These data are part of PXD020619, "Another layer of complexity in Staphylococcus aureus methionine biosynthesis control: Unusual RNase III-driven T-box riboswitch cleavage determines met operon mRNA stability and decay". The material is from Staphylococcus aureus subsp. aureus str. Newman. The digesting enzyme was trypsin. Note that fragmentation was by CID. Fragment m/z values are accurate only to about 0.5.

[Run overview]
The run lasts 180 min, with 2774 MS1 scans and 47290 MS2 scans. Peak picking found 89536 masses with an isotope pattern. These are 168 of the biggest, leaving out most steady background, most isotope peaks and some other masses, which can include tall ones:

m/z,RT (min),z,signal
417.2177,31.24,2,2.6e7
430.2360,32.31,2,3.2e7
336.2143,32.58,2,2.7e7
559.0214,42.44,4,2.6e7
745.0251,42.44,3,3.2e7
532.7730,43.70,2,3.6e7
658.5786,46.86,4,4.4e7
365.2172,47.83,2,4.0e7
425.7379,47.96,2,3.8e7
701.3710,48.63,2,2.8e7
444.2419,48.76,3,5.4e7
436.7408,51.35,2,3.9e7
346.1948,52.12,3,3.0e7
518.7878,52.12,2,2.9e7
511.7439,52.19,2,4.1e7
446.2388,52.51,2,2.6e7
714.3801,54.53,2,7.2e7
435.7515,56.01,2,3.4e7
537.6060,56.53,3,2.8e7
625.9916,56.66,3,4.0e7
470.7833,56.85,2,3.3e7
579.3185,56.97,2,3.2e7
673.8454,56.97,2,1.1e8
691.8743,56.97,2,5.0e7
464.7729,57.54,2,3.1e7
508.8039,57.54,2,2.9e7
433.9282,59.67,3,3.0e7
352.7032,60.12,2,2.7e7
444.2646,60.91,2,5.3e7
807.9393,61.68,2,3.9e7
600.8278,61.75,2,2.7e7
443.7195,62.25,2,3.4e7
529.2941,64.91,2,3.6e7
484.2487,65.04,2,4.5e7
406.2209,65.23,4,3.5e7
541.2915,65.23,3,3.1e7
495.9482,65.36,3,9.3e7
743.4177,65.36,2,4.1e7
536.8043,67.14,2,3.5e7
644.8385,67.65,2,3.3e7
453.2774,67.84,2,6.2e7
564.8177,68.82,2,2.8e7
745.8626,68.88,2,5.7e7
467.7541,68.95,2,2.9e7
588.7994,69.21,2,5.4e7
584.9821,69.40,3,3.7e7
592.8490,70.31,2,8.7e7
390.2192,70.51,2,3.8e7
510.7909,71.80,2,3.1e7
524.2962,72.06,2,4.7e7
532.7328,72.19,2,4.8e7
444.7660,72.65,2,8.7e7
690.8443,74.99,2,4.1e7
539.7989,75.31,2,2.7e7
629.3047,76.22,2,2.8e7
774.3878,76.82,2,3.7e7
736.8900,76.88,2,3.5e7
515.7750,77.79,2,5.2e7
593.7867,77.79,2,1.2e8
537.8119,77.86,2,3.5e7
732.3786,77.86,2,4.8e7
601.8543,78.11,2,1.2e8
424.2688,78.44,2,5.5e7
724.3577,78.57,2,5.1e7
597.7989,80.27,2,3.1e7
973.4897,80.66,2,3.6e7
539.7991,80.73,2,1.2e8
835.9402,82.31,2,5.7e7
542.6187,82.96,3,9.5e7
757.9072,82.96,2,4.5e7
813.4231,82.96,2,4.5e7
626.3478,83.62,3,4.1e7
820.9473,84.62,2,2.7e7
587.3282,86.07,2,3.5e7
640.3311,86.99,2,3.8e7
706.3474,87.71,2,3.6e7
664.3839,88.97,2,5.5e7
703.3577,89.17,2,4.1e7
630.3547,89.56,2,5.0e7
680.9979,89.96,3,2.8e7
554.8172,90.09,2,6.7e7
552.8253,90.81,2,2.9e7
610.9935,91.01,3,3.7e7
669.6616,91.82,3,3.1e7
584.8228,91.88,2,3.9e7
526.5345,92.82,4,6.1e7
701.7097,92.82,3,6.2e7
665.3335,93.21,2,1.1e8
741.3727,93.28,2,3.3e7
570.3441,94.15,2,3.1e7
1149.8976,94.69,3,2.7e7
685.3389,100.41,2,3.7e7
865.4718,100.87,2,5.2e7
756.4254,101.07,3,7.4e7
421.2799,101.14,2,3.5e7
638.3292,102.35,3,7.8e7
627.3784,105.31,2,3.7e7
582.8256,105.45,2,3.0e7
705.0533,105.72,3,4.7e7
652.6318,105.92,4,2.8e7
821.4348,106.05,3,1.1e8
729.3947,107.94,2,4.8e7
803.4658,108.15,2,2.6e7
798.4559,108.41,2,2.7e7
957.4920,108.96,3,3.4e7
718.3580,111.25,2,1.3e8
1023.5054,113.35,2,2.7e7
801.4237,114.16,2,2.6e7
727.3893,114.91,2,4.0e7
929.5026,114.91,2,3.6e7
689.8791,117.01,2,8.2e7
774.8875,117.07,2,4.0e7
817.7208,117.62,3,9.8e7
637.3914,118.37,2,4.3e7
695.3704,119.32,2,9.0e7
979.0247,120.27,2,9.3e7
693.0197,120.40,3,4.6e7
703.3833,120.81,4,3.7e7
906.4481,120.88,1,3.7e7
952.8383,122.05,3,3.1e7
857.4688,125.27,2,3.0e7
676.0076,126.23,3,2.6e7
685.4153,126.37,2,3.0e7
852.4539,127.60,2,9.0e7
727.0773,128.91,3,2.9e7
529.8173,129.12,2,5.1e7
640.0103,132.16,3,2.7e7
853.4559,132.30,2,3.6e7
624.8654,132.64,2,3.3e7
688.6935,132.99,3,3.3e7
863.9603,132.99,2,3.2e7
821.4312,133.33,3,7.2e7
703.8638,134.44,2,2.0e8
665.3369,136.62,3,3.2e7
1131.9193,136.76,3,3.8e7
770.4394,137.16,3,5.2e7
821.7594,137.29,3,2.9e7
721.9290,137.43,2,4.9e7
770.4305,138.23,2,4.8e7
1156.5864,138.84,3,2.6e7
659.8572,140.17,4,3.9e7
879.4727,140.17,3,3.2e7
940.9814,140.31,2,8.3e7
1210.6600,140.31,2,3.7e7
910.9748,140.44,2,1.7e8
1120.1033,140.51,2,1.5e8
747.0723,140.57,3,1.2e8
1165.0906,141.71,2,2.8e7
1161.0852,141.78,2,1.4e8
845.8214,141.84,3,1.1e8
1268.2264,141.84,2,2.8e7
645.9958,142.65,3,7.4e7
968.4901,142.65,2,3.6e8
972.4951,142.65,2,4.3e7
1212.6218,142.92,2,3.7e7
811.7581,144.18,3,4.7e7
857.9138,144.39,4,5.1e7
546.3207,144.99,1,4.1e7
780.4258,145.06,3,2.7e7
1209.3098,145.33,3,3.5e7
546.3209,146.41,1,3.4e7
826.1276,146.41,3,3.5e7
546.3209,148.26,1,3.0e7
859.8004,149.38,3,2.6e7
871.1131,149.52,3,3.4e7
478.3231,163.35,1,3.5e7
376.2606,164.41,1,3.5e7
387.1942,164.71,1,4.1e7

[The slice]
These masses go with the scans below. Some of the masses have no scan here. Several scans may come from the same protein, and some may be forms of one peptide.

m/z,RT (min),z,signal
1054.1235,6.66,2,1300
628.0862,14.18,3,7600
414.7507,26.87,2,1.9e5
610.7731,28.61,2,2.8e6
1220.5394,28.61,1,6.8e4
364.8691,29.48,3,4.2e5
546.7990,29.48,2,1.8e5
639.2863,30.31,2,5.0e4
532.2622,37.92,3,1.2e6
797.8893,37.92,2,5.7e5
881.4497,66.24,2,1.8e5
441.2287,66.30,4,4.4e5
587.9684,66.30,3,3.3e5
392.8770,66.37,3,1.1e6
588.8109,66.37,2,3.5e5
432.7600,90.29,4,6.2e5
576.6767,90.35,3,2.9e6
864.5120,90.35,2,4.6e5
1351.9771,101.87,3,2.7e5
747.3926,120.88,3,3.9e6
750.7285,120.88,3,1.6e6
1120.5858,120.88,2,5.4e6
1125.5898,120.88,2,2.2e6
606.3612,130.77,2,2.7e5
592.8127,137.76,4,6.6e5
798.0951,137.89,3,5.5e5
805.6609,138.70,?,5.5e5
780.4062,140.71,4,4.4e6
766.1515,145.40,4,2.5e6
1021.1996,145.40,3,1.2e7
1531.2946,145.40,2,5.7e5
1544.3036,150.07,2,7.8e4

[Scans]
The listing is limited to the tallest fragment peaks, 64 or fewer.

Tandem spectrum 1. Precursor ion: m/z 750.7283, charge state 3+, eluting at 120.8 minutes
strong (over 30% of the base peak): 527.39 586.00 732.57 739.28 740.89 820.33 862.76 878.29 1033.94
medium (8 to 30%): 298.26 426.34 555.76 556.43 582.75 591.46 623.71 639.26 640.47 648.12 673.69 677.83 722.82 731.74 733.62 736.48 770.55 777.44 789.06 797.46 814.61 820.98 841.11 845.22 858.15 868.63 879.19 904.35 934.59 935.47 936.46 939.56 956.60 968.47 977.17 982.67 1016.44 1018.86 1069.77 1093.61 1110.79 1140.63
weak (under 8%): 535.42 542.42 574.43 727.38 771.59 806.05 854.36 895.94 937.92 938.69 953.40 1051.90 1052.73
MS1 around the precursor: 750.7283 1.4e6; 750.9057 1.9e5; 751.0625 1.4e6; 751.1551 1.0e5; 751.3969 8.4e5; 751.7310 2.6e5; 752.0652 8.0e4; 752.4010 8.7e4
Shortlist:
1) VDLNNTIGEIAQNNNLTQLR(+10): secure
Fragment matches: 298.26 (y2), 426.34 (y3), 527.39 (y4), 640.47 (y5), 868.63 (y7), 982.67 (y8), 1110.79 (y9), 591.46 (y10(2+)), 648.12 (y11(2+)), 740.89 (y13(2+)), 1018.86 (y18(2+)), 556.43 (b5), 770.55 (b7), 956.60 (b9), 1069.77 (b10), 535.42 (b10(2+)), 1140.63 (b11), 806.05 (b15(2+)), 862.76 (b16(2+)), 977.17 (b18(2+)), 1033.94 (b19(2+)), 939.56 (b9-17), 771.59 (b7 isotope)

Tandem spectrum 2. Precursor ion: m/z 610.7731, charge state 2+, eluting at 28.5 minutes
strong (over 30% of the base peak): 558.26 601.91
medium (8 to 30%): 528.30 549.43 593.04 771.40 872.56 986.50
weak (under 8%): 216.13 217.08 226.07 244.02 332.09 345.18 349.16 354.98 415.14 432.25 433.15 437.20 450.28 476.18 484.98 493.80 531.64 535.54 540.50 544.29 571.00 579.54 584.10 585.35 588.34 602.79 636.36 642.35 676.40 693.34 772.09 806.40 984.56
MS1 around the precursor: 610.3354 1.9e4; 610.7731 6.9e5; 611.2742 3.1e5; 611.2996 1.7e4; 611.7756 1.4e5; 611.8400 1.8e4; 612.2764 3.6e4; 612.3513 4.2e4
Shortlist:
1) REELGGETNES: secure
Fragment matches: 349.16 (y3), 450.28 (y4), 693.34 (y7), 806.40 (y8), 415.14 (b3), 528.30 (b4), 585.35 (b5), 642.35 (b6), 771.40 (b7), 872.56 (b8), 986.50 (b9), 493.80 (b9(2+)), 558.26 (b10(2+)), 433.15 (y4-17), 676.40 (y7-17), 549.43 (b10-18(2+)), 601.91 (p-18(2+))

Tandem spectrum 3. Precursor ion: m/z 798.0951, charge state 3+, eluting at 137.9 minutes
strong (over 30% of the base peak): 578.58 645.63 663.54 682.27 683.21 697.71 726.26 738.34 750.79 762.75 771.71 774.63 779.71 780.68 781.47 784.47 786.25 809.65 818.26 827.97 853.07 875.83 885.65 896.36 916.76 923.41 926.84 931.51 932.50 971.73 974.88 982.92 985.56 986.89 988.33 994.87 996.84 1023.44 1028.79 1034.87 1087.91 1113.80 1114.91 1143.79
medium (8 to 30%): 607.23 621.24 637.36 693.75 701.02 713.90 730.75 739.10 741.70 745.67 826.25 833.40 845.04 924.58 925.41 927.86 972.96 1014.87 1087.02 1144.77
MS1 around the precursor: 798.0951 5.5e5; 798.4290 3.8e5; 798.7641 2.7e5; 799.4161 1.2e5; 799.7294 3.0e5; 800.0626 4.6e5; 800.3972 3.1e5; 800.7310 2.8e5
Shortlist:
1) AFEGFK(+8)VEQVK(+8)DLFYATFTK(+8): secure
Fragment matches: 885.65 (y7), 1113.80 (y9), 853.07 (y14(2+)), 994.87 (y16(2+)), 1023.44 (y17(2+)), 1087.91 (y18(2+)), 916.76 (b8), 1143.79 (b10), 745.67 (b13-18(2+)), 1114.91 (y9 isotope)

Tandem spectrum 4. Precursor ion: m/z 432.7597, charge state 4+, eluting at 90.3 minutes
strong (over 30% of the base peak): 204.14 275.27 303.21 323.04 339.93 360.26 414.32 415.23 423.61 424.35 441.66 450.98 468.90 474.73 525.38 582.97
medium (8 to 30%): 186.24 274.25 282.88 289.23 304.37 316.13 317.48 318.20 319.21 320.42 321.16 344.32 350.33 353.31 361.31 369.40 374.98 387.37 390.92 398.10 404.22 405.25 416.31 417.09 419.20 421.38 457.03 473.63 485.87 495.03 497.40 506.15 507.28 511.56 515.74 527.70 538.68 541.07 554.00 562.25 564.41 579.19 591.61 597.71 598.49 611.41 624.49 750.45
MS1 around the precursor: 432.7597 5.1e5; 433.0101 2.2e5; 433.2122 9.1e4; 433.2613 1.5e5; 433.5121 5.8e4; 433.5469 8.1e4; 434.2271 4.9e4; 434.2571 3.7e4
Shortlist:
1) AKKPTALIILDGFANR: secure
Fragment matches: 289.23 (y2), 360.26 (y3), 564.41 (y5), 275.27 (b8(3+)), 468.90 (b9(2+)), 525.38 (b10(2+)), 582.97 (b11(2+)), 611.41 (b12(2+)), 361.31 (y3 isotope)

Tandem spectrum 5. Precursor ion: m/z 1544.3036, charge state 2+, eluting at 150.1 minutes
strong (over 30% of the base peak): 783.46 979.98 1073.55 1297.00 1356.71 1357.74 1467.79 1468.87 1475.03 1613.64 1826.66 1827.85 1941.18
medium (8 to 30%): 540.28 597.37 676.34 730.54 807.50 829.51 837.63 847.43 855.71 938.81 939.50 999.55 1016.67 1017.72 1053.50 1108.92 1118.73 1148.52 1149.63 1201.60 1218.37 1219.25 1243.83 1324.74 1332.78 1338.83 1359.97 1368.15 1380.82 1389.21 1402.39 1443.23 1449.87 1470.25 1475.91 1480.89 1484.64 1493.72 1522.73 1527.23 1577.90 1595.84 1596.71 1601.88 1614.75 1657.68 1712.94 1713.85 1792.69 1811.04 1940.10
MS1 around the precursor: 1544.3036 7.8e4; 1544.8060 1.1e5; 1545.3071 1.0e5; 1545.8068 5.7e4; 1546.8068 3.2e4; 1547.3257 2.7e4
Shortlist: no reliable match

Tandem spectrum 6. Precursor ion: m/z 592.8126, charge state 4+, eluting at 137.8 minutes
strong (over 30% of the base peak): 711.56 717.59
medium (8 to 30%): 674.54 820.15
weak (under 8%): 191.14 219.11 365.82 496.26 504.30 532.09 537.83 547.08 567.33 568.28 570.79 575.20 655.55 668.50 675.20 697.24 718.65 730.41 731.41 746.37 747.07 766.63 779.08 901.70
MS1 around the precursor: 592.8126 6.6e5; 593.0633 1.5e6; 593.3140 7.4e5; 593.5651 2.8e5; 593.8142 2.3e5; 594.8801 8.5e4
Shortlist:
1) AFEGFKVEQVKDLFYATFTK: secure
Fragment matches: 496.26 (y4), 567.33 (y5), 730.41 (y6), 655.55 (y16(3+)), 674.54 (y17(3+)), 717.59 (y18(3+)), 766.63 (y19(3+)), 219.11 (b2), 746.37 (b13(2+)), 820.15 (b14(2+)), 901.70 (b15(2+)), 711.56 (y18-18(3+)), 191.14 (a2), 731.41 (y6 isotope)

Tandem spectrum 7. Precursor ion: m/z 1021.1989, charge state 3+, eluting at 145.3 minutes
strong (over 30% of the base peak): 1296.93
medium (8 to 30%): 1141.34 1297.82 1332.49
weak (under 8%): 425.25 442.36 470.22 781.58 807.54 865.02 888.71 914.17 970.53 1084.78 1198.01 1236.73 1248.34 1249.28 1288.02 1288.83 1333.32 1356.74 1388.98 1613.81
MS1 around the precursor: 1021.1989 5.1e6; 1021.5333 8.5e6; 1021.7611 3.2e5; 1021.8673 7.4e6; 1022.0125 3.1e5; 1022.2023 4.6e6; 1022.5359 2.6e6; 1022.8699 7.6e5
Shortlist:
1) LGDLAPTLLDLLNVEQPEDMTGESLIKH: probable
Fragment matches: 1356.74 (y12), 1613.81 (y14), 914.17 (y16(2+)), 1084.78 (y19(2+)), 1141.34 (y20(2+)), 1198.01 (y21(2+)), 1296.93 (y23(2+)), 865.02 (y23(3+)), 1332.49 (y24(2+)), 470.22 (b5), 781.58 (b8)

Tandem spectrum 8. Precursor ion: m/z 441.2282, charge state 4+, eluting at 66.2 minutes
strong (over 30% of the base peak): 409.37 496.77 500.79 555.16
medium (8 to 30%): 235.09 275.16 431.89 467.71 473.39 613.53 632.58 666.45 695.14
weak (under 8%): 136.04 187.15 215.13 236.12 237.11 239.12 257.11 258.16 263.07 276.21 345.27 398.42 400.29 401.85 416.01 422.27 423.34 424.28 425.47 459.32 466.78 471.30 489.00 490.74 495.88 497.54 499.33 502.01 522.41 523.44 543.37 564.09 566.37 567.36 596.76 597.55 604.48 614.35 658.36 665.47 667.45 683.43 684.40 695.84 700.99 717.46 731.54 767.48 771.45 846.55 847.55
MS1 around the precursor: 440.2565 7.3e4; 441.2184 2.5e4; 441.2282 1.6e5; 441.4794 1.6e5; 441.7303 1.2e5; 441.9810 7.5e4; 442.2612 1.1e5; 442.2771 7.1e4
Shortlist:
1) VYVHAFLDGRDVDQK: secure
Fragment matches: 275.16 (y2), 409.37 (y7(2+)), 466.78 (y8(2+)), 523.44 (y9(2+)), 596.76 (y10(2+)), 632.58 (y11(2+)), 467.71 (y12(3+)), 500.79 (y13(3+)), 555.16 (y14(3+)), 263.07 (b2), 717.46 (b6), 473.39 (b8(2+)), 496.77 (b13(3+)), 257.11 (y2-18), 258.16 (y2-17), 235.09 (a2), 136.04 (imm. Y)

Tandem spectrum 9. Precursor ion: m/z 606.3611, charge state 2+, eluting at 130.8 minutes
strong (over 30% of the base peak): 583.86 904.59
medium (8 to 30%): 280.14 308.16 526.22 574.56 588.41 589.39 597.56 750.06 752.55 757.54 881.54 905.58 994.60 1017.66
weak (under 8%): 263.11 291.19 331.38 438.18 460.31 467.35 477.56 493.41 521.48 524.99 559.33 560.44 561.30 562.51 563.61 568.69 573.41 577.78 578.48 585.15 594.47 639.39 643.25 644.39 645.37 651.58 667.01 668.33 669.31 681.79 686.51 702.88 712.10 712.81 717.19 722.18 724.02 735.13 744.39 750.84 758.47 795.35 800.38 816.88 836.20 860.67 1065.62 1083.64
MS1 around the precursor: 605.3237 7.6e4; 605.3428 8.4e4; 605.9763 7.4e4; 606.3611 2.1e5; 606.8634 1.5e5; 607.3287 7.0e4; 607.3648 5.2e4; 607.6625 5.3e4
Shortlist:
1) (cam)-HLFALLELAK: favoured
2) H(cam)LFALLELAK: outside chance
Same sequence; the site is what is uncertain.
Fragment matches, taking the likeliest candidate: 331.38 (y3), 460.31 (y4), 573.41 (y5), 686.51 (y6), 757.54 (y7), 904.59 (y8), 1017.66 (y9), 308.16 (b2), 526.22 (b4), 639.39 (b5), 752.55 (b6), 881.54 (b7), 994.60 (b8), 1065.62 (b9), 280.14 (a2), 597.56 (p-18(2+)), 758.47 (y7 isotope), 905.58 (y8 isotope)

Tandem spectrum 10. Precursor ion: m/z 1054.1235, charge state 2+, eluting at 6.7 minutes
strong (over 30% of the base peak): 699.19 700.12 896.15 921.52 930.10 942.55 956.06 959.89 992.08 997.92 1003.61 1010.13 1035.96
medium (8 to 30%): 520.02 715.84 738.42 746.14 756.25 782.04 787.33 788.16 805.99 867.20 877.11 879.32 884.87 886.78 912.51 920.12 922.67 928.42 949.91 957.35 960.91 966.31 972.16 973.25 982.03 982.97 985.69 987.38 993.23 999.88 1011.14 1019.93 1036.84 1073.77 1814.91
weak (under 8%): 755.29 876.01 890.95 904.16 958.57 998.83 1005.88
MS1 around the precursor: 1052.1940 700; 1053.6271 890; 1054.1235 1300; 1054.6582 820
Shortlist: no reliable match

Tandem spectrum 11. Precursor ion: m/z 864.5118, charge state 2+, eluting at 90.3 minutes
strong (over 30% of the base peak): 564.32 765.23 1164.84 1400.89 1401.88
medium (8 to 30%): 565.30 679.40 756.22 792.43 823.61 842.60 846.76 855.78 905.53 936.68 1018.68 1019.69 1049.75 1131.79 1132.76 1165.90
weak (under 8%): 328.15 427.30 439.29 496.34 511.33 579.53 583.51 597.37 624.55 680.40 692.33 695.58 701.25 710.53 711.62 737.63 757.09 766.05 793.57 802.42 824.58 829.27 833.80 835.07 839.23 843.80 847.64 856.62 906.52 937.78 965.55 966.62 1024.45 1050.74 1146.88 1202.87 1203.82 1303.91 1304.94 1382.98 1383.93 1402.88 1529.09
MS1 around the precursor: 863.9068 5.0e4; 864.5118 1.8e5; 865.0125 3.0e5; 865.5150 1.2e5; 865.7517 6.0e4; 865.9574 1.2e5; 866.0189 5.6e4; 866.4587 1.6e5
Shortlist:
1) AKKPTALIILDGFANR: secure
Fragment matches: 564.32 (y5), 679.40 (y6), 792.43 (y7), 905.53 (y8), 1018.68 (y9), 1131.79 (y10), 1202.87 (y11), 1303.91 (y12), 1400.89 (y13), 1529.09 (y14), 765.23 (y14(2+)), 829.27 (y15(2+)), 597.37 (b6), 710.53 (b7), 823.61 (b8), 936.68 (b9), 1049.75 (b10), 1164.84 (b11), 1382.98 (y13-18), 1383.93 (y13-17), 756.22 (y14-18(2+)), 579.53 (b6-18), 1146.88 (b11-18), 855.78 (p-18(2+)), 565.30 (y5 isotope), 680.40 (y6 isotope), 711.62 (b7 isotope), 793.57 (y7 isotope), 824.58 (b8 isotope), 906.52 (y8 isotope), 937.78 (b9 isotope), 1019.69 (y9 isotope), 1050.74 (b10 isotope), 1132.76 (y10 isotope), 1165.90 (b11 isotope), 1304.94 (y12 isotope), 1401.88 (y13 isotope)

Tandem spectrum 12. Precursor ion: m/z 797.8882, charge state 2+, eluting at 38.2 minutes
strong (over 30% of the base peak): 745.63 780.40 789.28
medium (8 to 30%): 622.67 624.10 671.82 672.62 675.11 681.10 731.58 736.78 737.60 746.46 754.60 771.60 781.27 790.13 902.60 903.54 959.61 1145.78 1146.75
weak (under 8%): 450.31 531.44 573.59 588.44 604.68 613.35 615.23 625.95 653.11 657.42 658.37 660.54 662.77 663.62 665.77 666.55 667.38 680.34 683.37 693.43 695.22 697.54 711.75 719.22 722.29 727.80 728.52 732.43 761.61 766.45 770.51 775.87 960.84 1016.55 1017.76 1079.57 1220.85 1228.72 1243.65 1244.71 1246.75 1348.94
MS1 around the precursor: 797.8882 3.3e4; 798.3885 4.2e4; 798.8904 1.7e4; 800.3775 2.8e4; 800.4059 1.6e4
Relative to scan 2, the neutral mass is about 374.23 Da heavier. Shared peaks include scan 2's y4 and y7. Moved by the same mass: scan 2's b4 to 902.60 (b7 here), b5 to 959.61 (b8 here), b6 to 1016.55 (b9 here), b7 to 1145.78 (b10 here), b8 to 1246.75 (b11 here).
Shortlist:
1) FVKREELGGETNES: secure
Fragment matches: 450.31 (y4), 693.43 (y7), 675.11 (y12(2+)), 531.44 (b4), 660.54 (b5), 902.60 (b7), 959.61 (b8), 1016.55 (b9), 1145.78 (b10), 1246.75 (b11), 624.10 (b11(2+)), 681.10 (b12(2+)), 745.63 (b13(2+)), 771.60 (b6-18), 1228.72 (b11-18), 761.61 (a6), 789.28 (p-18(2+)), 903.54 (b7 isotope), 1146.75 (b10 isotope)

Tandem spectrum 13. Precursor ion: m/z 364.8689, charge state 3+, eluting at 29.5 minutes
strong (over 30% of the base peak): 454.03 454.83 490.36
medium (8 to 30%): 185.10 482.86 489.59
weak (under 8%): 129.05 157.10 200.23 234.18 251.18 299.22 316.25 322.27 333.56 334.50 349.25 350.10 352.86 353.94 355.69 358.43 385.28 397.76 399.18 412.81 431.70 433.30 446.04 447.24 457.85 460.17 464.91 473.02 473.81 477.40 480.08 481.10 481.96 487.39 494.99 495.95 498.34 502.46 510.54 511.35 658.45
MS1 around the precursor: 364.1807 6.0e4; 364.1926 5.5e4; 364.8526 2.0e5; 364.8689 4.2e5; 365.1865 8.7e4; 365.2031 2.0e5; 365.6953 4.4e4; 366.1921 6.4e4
Shortlist:
1) LANK(+8)PNFDR(+10): secure
Fragment matches: 658.45 (y5), 490.36 (y8(2+)), 157.10 (a2), 185.10 (y1 or b2), 454.83 (y7(2+) or b8(2+))

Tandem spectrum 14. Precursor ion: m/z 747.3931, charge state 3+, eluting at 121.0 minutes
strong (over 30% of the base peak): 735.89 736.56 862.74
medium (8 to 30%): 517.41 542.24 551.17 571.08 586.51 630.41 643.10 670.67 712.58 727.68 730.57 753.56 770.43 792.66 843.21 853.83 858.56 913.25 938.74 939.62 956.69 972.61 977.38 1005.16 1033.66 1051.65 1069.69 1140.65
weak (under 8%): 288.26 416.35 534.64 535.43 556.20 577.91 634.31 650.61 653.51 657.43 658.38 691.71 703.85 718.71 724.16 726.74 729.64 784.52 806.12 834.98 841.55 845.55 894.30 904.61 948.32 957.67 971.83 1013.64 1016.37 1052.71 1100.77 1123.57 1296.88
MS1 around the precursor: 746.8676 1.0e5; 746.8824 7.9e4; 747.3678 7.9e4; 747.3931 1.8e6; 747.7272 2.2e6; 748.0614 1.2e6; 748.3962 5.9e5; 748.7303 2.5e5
Relative to scan 1, this peptide measures about 10.01 Da lighter. Recurring here: that scan's b7, b10, b10(2+), b11, b15(2+), b16(2+), b18(2+) and b19(2+). Shifted by that mass: scan 1's y2 to 288.26, y3 to 416.35, y4 to 517.41, y5 to 630.41, y7 to 858.56.
Shortlist:
1) VDLNNTIGEIAQNNNLTQLR: secure
Fragment matches: 288.26 (y2), 416.35 (y3), 517.41 (y4), 630.41 (y5), 858.56 (y7), 972.61 (y8), 1100.77 (y9), 586.51 (y10(2+)), 643.10 (y11(2+)), 735.89 (y13(2+)), 792.66 (y14(2+)), 843.21 (y15(2+)), 1013.64 (y18(2+)), 556.20 (b5), 657.43 (b6), 770.43 (b7), 1069.69 (b10), 535.43 (b10(2+)), 1140.65 (b11), 571.08 (b11(2+)), 806.12 (b15(2+)), 862.74 (b16(2+)), 913.25 (b17(2+)), 977.38 (b18(2+)), 1033.66 (b19(2+)), 841.55 (y7-17), 1051.65 (b10-18), 1052.71 (b10-18 isotope)

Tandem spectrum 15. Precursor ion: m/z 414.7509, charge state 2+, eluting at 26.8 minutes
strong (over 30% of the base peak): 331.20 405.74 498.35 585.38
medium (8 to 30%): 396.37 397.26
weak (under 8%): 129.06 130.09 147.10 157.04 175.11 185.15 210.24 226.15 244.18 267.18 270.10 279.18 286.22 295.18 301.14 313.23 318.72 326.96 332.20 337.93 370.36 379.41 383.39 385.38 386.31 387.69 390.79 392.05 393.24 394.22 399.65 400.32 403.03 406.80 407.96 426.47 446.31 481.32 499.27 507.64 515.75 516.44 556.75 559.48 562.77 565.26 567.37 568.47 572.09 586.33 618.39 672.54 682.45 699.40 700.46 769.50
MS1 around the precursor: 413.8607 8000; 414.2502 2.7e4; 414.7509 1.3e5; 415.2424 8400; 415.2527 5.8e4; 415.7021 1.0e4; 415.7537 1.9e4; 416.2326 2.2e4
Shortlist:
1) RLIDSPK: secure
Fragment matches: 147.10 (y1), 244.18 (y2), 331.20 (y3), 672.54 (y6), 270.10 (b2), 383.39 (b3), 498.35 (b4), 585.38 (b5), 682.45 (b6), 226.15 (y2-18), 313.23 (y3-18), 567.37 (b5-18), 405.74 (p-18(2+)), 499.27 (b4 isotope), 568.47 (b5-18 isotope), 586.33 (b5 isotope)

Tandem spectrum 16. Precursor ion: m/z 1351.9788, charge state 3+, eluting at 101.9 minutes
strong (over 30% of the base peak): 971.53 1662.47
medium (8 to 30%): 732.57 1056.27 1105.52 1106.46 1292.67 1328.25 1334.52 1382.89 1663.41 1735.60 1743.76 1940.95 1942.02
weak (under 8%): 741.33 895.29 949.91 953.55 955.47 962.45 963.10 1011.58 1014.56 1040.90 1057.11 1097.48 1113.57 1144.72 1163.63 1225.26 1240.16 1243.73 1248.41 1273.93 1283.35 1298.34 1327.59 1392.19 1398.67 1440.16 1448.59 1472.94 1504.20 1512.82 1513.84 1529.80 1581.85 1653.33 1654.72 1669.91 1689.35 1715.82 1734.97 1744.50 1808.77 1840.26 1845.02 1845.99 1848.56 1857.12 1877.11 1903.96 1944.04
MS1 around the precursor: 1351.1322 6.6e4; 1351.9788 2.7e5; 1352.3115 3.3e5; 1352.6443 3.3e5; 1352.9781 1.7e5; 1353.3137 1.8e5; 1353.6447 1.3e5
Shortlist:
1) YYNKYPTTQIEASGLDVGLPEGQMGNSEVGHMNIGAGR: probable
Fragment matches: 1011.58 (y10), 1398.67 (y14), 1529.80 (y15), 1940.95 (y19), 1056.27 (y21(2+)), 1105.52 (y22(2+)), 1743.76 (y34(2+)), 732.57 (b5), 1845.02 (b16), 1944.04 (b17), 1382.89 (y28-18(2+)), 1845.99 (b16 isotope), 1942.02 (y19 isotope)

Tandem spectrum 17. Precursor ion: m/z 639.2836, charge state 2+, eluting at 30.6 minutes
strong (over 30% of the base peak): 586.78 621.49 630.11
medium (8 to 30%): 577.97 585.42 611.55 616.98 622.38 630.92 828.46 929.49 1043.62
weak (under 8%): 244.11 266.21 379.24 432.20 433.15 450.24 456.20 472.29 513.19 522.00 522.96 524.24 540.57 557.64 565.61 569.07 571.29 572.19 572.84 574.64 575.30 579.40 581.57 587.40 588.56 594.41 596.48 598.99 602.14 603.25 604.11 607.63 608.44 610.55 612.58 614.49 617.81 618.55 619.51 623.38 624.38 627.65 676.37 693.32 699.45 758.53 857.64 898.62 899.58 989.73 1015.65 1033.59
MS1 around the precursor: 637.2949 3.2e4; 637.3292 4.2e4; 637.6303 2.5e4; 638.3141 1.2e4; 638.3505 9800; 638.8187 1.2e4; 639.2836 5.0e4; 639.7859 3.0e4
Relative to scan 2, this peptide measures about 57.02 Da heavier. The peaks in common include that scan's y4 and y7. Shifted by that mass: scan 2's b3 to 472.29, b4 to 585.42, b6 to 699.45, b7 to 828.46, b8 to 929.49.
Shortlist:
1) (cam)-REELGGETNES: favoured
Fragment matches: 450.24 (y4), 693.32 (y7), 472.29 (b3), 585.42 (b4), 699.45 (b6), 828.46 (b7), 929.49 (b8), 1043.62 (b9), 586.78 (b10(2+)), 432.20 (y4-18), 676.37 (y7-17), 624.38 (b5-18), 577.97 (b10-18(2+)), 630.11 (p-18(2+))

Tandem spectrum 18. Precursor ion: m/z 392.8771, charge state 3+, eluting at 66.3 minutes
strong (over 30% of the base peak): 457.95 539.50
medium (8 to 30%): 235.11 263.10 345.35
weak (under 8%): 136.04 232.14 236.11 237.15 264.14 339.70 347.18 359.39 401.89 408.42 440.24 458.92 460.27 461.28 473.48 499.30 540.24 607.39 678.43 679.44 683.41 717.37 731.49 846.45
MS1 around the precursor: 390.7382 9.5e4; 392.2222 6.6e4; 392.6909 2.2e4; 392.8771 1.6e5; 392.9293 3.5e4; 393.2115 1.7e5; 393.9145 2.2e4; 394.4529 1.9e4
Relative to scan 8, this peptide measures about 585.27 Da lighter. The peaks in common include scan 8's b2, b6 and b8(2+).
Shortlist:
1) VYVHAFLDGR: secure
Fragment matches: 232.14 (y2), 347.18 (y3), 460.27 (y4), 607.39 (y5), 678.43 (y6), 408.42 (y7(2+)), 457.95 (y8(2+)), 539.50 (y9(2+)), 263.10 (b2), 499.30 (b4), 717.37 (b6), 359.39 (b6(2+)), 473.48 (b8(2+)), 235.11 (a2), 136.04 (imm. Y), 461.28 (y4 isotope), 679.44 (y6 isotope)

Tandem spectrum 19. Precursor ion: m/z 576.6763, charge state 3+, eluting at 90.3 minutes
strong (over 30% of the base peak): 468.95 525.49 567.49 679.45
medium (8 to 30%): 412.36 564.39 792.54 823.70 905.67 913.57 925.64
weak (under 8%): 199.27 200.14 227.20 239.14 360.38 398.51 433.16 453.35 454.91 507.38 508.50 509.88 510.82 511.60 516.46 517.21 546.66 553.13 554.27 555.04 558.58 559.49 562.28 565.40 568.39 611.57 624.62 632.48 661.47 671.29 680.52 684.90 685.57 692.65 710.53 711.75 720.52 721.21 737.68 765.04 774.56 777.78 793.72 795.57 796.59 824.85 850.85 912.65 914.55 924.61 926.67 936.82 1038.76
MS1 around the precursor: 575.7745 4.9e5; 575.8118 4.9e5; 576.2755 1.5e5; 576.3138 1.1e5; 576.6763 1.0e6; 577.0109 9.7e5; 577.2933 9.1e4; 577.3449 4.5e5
The same neutral mass as scan 11, at another charge and at about the same time. Recurring here: that scan's b7, b8, b9, y5, y6, y7, y8 and y14(2+).
Shortlist:
1) AKKPTALIILDGFANR: secure
Fragment matches: 360.38 (y3), 507.38 (y4), 564.39 (y5), 679.45 (y6), 792.54 (y7), 905.67 (y8), 453.35 (y8(2+)), 765.04 (y14(2+)), 710.53 (b7), 823.70 (b8), 412.36 (b8(2+)), 936.82 (b9), 468.95 (b9(2+)), 525.49 (b10(2+)), 611.57 (b12(2+)), 720.52 (b14(2+)), 777.78 (b15(2+)), 661.47 (y6-18), 508.50 (y4 isotope), 565.40 (y5 isotope), 680.52 (y6 isotope), 793.72 (y7 isotope), 824.85 (b8 isotope)

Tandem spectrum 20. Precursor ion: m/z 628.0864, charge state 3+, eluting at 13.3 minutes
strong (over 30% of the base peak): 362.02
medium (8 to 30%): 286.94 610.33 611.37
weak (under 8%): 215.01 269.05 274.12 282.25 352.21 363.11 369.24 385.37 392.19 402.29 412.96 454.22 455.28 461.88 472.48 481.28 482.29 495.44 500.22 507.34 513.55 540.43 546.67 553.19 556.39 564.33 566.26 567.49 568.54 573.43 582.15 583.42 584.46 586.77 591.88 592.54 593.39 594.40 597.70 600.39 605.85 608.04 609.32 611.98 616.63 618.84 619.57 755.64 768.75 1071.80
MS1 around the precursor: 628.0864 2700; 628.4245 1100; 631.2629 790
Shortlist: none found

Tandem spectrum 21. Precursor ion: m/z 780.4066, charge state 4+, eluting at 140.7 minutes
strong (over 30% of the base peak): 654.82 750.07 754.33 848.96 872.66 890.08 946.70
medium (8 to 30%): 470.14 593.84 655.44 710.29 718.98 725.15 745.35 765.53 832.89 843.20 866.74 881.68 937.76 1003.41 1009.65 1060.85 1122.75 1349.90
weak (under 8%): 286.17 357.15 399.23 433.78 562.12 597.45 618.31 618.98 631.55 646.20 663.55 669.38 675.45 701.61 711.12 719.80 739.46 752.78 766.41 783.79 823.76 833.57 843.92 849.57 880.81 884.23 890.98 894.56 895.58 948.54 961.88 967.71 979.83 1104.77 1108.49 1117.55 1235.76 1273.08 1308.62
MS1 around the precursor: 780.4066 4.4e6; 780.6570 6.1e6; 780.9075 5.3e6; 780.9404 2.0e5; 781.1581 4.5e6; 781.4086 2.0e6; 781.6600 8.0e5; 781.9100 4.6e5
Shortlist:
1) LGDLAPTLLDLLNVE(cam)QPEDMTGESLIKH: outside chance
2) LGDLAPTLLDLLNVEQPED(cam)MTGESLIKH: outside chance
3) LGDLAPTLLDLLNVEQPEDM(cam)TGESLIKH: outside chance
Same sequence; the site is what is uncertain.
Fragment matches, taking the likeliest candidate: 597.45 (y5), 286.17 (b3), 399.23 (b4), 470.14 (b5), 894.56 (b9), 1009.65 (b10), 1122.75 (b11), 1235.76 (b12), 1349.90 (b13), 725.15 (b14(2+)), 765.53 (y7-18), 866.74 (a9 or y8-18), 766.41 (y7-18 isotope), 895.58 (b9 isotope)

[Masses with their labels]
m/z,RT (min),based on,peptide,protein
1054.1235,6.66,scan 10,unknown,-
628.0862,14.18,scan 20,unknown,-
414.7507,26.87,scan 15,RLIDSPK,gpmI
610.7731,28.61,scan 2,REELGGETNES,rplP
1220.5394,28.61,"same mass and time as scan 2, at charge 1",REELGGETNES,rplP
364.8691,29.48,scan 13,LANK(+8)PNFDR(+10),gpmI
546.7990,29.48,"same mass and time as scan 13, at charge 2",LANK(+8)PNFDR(+10),gpmI
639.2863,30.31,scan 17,(cam)-REELGGETNES (uncertain),"rplP, if the peptide is right"
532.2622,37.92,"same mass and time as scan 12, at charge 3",FVKREELGGETNES,rplP
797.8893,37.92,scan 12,FVKREELGGETNES,rplP
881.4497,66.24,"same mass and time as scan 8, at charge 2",VYVHAFLDGRDVDQK,gpmI
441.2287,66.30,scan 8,VYVHAFLDGRDVDQK,gpmI
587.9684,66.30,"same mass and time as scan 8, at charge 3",VYVHAFLDGRDVDQK,gpmI
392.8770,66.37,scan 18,VYVHAFLDGR,gpmI
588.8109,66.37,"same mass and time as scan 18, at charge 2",VYVHAFLDGR,gpmI
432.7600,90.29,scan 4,AKKPTALIILDGFANR,gpmI
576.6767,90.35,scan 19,AKKPTALIILDGFANR,gpmI
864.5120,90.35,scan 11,AKKPTALIILDGFANR,gpmI
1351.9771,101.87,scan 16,YYNKYPTTQIEASGLDVGLPEGQMGNSEVGHMNIGAGR,gpmI
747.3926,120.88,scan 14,VDLNNTIGEIAQNNNLTQLR,gpmI
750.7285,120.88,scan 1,VDLNNTIGEIAQNNNLTQLR(+10),gpmI
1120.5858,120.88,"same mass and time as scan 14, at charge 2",VDLNNTIGEIAQNNNLTQLR,gpmI
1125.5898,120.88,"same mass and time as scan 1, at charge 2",VDLNNTIGEIAQNNNLTQLR(+10),gpmI
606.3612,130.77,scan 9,(cam)-HLFALLELAK (site uncertain),gpmI
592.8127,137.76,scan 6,AFEGFKVEQVKDLFYATFTK,gpmI
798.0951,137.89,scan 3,AFEGFK(+8)VEQVK(+8)DLFYATFTK(+8),gpmI
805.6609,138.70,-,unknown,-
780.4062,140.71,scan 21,LGDLAPTLLDLLNVE(cam)QPEDMTGESLIKH (only a guess),"gpmI, if the peptide is right"
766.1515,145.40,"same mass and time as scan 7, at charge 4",LGDLAPTLLDLLNVEQPEDMTGESLIKH,gpmI
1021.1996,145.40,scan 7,LGDLAPTLLDLLNVEQPEDMTGESLIKH,gpmI
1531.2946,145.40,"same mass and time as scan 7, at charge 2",LGDLAPTLLDLLNVEQPEDMTGESLIKH,gpmI
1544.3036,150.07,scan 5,unknown,-

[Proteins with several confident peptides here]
- Scans 1, 3, 4, 6, 7, 8, 9, 11, 13, 14, 15, 16, 18 and 19: 10 peptides of 2,3-bisphosphoglycerate-independent phosphoglycerate mutase (gpmI, P64269). These scans cover residues 2-17, 27-73, 128-137, 144-158, 272-291, 305-324, 352-358 and 478-505 of its 505 residues. Scan 21 may belong here too.
- Scans 2 and 12: 2 peptides of Large ribosomal subunit protein uL16 (rplP, A6QJ85). These scans cover residues 131-144 of its 144 residues. Scan 17 may belong here too.